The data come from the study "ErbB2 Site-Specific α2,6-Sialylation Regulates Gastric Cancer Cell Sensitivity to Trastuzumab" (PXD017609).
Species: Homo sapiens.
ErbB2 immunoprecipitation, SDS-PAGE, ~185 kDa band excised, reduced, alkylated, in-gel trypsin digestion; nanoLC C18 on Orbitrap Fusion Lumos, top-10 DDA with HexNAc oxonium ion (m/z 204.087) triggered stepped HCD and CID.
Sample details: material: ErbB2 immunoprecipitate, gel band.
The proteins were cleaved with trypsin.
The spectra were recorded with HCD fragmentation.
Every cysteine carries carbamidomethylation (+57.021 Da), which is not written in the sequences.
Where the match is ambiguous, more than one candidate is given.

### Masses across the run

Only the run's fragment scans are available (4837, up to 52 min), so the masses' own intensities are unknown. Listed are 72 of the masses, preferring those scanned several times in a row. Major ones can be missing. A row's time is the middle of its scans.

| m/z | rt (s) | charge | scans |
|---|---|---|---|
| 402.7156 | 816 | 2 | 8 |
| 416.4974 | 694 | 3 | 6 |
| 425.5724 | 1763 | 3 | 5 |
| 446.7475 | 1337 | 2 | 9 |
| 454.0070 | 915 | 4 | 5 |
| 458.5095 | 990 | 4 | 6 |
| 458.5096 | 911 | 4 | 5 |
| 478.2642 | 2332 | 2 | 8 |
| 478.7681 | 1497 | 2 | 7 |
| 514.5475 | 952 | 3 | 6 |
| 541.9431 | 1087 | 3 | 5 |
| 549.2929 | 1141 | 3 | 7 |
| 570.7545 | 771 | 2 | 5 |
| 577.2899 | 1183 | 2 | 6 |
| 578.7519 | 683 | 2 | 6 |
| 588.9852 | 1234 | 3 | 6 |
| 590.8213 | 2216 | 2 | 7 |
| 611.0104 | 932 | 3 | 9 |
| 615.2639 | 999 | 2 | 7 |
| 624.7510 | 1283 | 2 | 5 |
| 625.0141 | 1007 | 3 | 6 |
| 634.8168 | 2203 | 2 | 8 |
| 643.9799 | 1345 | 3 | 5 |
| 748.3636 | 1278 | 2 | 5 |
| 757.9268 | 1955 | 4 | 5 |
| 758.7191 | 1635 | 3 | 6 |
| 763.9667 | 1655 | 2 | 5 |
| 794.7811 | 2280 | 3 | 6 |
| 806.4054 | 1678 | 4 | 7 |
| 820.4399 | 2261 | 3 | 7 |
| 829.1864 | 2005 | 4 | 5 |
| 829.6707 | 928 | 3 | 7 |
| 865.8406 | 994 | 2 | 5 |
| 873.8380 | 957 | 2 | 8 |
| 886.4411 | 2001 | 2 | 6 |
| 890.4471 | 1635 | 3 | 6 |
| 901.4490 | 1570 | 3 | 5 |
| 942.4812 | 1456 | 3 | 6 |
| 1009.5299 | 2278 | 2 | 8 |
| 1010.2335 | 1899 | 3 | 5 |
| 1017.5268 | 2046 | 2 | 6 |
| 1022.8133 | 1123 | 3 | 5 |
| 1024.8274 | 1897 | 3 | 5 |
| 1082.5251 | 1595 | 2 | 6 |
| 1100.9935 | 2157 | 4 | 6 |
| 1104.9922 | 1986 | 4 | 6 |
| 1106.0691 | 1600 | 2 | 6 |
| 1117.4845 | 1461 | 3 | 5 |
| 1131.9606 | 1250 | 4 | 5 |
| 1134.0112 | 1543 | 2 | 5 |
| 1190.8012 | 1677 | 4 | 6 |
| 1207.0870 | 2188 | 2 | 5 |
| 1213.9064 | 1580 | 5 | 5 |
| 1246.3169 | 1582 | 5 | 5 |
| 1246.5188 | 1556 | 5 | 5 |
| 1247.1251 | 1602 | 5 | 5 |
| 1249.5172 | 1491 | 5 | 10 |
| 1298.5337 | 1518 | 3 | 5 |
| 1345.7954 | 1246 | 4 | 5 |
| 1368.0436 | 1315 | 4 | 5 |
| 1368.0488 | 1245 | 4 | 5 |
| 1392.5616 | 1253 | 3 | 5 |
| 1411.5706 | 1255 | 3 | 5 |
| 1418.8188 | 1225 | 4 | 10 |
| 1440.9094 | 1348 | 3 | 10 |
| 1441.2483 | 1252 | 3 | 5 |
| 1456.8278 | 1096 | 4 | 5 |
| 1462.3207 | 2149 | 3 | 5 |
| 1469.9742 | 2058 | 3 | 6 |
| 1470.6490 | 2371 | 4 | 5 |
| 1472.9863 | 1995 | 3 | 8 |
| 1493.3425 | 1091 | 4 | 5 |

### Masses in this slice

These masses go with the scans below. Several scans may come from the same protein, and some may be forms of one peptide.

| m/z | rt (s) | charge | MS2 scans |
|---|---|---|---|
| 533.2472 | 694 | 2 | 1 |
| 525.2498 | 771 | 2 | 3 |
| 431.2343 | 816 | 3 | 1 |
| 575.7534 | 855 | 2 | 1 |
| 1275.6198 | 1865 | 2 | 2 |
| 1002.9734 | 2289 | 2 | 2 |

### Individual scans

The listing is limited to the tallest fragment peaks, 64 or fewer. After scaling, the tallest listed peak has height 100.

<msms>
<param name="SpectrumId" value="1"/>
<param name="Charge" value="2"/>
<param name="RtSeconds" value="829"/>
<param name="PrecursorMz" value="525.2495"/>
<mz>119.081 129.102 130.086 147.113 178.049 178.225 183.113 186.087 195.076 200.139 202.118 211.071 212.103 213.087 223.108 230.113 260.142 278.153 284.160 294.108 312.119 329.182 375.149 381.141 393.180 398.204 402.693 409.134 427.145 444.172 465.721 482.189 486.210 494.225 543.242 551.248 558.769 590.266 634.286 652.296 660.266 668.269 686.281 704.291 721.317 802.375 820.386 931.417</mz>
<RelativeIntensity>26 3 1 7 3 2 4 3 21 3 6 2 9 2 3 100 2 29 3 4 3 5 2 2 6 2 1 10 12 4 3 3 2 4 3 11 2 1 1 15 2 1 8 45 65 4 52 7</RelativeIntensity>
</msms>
Fragment ions: {"147.11": "y1 +K", "721.32": "y6", "820.39": "y7 +V", "230.11": "b2 +QT", "329.18": "b3 +V", "704.29": "b6 +EDM", "129.10": "y1-H2O", "130.09": "y1-NH3", "200.14": "y2-H2O", "802.38": "y7-H2O", "212.10": "b2-H2O", "213.09": "b2-NH3", "686.28": "b6-H2O", "202.12": "a2"}
Interpretation: QTVEDMQAK
Confidence in the match: 85%
Alternatives: TQVEDMQAK (prob. 5%)
These differ by one swap of neighbours.

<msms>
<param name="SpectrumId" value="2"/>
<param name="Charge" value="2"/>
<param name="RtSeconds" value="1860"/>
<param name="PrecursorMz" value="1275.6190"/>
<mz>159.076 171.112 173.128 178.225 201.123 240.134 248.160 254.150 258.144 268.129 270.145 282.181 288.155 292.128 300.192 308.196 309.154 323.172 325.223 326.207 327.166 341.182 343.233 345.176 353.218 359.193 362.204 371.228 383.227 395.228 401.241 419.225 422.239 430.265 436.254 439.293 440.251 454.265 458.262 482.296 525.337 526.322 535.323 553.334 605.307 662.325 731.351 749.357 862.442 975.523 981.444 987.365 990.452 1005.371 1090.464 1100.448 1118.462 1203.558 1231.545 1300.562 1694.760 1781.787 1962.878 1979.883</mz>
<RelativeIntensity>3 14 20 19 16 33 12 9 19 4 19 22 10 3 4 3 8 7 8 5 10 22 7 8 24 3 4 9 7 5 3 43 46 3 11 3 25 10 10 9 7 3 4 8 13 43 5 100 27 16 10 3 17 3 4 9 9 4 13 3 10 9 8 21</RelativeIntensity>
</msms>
Fragment ions: nothing assigned
Interpretation: not identified

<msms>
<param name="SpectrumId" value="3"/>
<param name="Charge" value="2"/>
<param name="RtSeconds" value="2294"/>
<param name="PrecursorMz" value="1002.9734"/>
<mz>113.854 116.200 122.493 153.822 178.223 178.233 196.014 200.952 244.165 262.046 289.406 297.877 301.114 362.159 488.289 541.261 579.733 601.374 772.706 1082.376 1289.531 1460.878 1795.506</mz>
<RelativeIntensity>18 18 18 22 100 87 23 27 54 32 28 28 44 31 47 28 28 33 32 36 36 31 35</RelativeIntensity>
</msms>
Fragment ions: {"244.17": "y2 +PK", "488.29": "y4 +PF", "601.37": "y5 +I", "301.11": "b3 +GQD", "1289.53": "b11"}
Interpretation: GQDLM[Oxidation]GDVYFFDIPFPK
Confidence in the match: 90%
Alternatives: -

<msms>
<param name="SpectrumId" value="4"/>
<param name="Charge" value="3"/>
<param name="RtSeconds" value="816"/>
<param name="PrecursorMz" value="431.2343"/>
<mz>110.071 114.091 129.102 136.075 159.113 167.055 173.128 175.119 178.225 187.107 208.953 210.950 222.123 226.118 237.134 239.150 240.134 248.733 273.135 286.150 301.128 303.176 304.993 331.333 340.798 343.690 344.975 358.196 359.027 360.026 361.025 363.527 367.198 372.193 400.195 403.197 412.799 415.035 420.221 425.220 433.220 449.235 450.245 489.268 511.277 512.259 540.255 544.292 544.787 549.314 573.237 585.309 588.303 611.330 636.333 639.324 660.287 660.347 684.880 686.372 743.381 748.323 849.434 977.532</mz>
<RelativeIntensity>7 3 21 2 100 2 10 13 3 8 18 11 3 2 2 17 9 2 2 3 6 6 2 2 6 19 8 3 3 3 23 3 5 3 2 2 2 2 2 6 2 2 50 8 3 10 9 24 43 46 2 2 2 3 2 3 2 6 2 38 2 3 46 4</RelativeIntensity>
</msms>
Fragment ions: {"175.12": "y1 +R", "303.18": "y2 +Q", "450.25": "y3 +F", "549.31": "y4 +V", "686.37": "y5 +H", "343.69": "y5^2+", "849.43": "y6 +Y", "425.22": "y6^2+", "977.53": "y7 +K", "489.27": "y7^2+", "187.11": "b2 +SV", "743.38": "b6", "372.19": "b6^2+", "286.15": "y2-NH3", "433.22": "y3-NH3", "544.79": "y8-NH3^2+", "159.11": "a2", "237.13": "internal HV", "273.14": "internal YH-CO", "301.13": "internal YH", "400.20": "internal YHV", "420.22": "internal QKY", "512.26": "internal HVFQ", "110.07": "imm(H)", "136.08": "imm(Y)"}
Interpretation: SVQKYHVFQR
Confidence in the match: 99%
Alternatives: -

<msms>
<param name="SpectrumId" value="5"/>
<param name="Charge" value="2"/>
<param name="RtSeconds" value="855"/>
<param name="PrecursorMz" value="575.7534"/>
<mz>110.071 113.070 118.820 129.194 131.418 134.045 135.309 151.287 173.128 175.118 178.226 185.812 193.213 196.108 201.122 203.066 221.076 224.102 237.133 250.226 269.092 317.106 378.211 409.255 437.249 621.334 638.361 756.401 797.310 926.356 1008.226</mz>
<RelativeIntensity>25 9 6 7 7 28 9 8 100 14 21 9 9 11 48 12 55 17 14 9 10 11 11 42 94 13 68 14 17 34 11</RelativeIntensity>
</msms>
Fragment ions: nothing assigned
Interpretation: no reliable match

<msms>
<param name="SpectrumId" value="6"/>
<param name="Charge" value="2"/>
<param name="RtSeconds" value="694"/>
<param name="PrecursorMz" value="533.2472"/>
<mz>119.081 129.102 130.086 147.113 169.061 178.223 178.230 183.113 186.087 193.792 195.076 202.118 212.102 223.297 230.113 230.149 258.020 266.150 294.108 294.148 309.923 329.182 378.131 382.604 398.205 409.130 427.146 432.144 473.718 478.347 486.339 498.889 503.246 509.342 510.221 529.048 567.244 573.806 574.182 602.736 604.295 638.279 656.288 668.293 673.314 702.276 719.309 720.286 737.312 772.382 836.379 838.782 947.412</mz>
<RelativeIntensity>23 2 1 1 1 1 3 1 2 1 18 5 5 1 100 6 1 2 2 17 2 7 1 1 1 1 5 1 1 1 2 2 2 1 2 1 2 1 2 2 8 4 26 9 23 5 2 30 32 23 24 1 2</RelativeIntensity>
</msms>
Compared with scan 1, the neutral mass is about 16.00 Da heavier. Recurring here: scan 1's b2, b3 and y1. Moved by the same mass: scan 1's b6 to 720.29, y6 to 737.31, y7 to 836.38.
Fragment ions: {"147.11": "y1 +K", "737.31": "y6", "836.38": "y7 +V", "230.11": "b2 +QT", "329.18": "b3 +V", "720.29": "b6 +EDM[Oxidation]", "129.10": "y1-H2O", "130.09": "y1-NH3", "673.31": "y6-CH4SO", "719.31": "y6-H2O", "772.38": "y7-CH4SO", "212.10": "b2-H2O", "656.29": "b6-CH4SO", "702.28": "b6-H2O", "202.12": "a2"}
Interpretation: QTVEDM[Oxidation]QAK
Confidence in the match: 90%
Alternatives: -

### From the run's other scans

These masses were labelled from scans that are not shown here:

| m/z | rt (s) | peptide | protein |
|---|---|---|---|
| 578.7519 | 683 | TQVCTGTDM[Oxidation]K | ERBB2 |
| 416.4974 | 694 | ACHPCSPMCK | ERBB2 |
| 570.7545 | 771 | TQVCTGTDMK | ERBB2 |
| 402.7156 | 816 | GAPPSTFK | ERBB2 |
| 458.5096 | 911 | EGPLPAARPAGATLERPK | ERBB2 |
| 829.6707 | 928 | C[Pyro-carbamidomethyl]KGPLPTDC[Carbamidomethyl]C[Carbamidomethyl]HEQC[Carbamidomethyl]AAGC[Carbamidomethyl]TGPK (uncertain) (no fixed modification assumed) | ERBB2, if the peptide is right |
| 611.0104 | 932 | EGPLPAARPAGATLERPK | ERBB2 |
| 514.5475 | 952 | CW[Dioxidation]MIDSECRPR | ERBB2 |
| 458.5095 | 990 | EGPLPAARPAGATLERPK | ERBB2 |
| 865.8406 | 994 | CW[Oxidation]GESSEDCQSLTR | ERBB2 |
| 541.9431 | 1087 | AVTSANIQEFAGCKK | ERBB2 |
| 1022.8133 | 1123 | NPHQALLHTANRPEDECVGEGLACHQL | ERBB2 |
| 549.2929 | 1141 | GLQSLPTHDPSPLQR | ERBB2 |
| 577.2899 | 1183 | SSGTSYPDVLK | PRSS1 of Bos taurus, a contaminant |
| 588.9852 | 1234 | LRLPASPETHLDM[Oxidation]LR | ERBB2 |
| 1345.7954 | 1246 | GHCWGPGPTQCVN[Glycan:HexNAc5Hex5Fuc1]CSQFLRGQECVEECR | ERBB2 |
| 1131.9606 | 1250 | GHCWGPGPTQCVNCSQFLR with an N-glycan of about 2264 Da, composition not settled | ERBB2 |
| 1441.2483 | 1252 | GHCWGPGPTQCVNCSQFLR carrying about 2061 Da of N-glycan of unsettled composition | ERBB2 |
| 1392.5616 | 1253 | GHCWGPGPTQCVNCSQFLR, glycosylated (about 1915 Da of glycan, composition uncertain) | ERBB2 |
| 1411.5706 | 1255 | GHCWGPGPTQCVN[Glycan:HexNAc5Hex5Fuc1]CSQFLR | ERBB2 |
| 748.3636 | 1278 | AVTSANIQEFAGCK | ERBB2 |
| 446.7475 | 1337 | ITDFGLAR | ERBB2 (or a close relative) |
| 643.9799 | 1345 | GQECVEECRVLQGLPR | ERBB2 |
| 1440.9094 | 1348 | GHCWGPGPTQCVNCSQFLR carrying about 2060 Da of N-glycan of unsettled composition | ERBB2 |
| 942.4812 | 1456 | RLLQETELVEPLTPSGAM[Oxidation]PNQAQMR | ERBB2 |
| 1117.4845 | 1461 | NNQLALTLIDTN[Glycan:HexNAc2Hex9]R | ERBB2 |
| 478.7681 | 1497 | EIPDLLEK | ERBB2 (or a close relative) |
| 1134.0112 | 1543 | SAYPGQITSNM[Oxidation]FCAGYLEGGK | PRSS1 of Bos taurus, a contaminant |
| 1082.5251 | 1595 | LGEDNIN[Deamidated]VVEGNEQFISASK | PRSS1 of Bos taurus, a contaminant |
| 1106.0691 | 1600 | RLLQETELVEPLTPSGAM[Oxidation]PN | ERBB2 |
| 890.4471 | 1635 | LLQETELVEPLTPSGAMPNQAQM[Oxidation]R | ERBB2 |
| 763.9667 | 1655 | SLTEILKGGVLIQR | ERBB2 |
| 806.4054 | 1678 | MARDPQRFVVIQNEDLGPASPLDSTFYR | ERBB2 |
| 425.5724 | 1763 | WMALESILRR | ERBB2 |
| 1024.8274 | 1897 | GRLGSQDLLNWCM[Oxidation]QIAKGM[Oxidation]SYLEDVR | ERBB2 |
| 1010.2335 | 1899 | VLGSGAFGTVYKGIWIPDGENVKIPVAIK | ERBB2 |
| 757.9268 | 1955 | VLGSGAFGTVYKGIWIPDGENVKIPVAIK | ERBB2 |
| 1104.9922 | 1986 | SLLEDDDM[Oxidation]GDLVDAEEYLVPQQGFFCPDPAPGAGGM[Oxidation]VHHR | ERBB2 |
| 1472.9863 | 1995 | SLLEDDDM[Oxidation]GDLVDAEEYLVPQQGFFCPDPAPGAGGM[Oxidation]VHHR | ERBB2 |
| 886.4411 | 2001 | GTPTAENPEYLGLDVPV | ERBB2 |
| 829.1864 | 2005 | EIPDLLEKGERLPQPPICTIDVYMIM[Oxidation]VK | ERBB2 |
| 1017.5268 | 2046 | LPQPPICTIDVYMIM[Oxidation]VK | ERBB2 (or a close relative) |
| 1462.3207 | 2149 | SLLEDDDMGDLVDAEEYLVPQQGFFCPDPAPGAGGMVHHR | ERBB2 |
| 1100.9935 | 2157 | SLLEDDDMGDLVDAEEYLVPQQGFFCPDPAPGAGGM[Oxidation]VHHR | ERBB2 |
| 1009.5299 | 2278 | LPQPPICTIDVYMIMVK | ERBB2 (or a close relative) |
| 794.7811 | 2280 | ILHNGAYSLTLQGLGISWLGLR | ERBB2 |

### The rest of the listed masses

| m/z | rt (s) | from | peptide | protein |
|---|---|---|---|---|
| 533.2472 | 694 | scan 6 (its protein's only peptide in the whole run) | QTVEDM[Oxidation]QAK | TBC1D31 (rests on one peptide) |
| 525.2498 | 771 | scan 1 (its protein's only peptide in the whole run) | QTVEDMQAK | TBC1D31 (rests on one peptide) |
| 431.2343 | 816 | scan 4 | SVQKYHVFQR | DDX60 |
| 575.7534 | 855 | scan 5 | unknown | - |
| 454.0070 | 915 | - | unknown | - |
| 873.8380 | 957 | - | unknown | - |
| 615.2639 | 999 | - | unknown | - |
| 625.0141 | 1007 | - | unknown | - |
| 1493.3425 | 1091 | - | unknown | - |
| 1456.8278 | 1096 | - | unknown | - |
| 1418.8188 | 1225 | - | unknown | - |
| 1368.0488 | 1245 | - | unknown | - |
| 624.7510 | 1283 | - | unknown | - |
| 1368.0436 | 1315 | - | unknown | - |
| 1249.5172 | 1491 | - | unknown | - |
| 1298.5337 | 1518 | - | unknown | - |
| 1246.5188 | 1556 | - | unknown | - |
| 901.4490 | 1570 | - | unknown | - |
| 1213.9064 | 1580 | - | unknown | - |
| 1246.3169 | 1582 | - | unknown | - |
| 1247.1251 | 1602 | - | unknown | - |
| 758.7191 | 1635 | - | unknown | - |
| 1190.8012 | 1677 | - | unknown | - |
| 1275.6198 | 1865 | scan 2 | unknown | - |
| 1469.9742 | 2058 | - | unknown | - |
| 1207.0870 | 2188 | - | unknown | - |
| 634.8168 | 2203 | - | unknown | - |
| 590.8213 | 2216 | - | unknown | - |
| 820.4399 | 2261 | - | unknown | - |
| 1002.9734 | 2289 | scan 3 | GQDLM[Oxidation]GDVYFFDIPFPK | DDX60 |
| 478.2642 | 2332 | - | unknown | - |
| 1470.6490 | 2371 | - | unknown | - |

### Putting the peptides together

- Scans 3 and 4: 2 peptides of Probable ATP-dependent RNA helicase DDX60 (DDX60, Q8IY21). These scans cover residues 531-540 and 1330-1346 of its 1712 residues.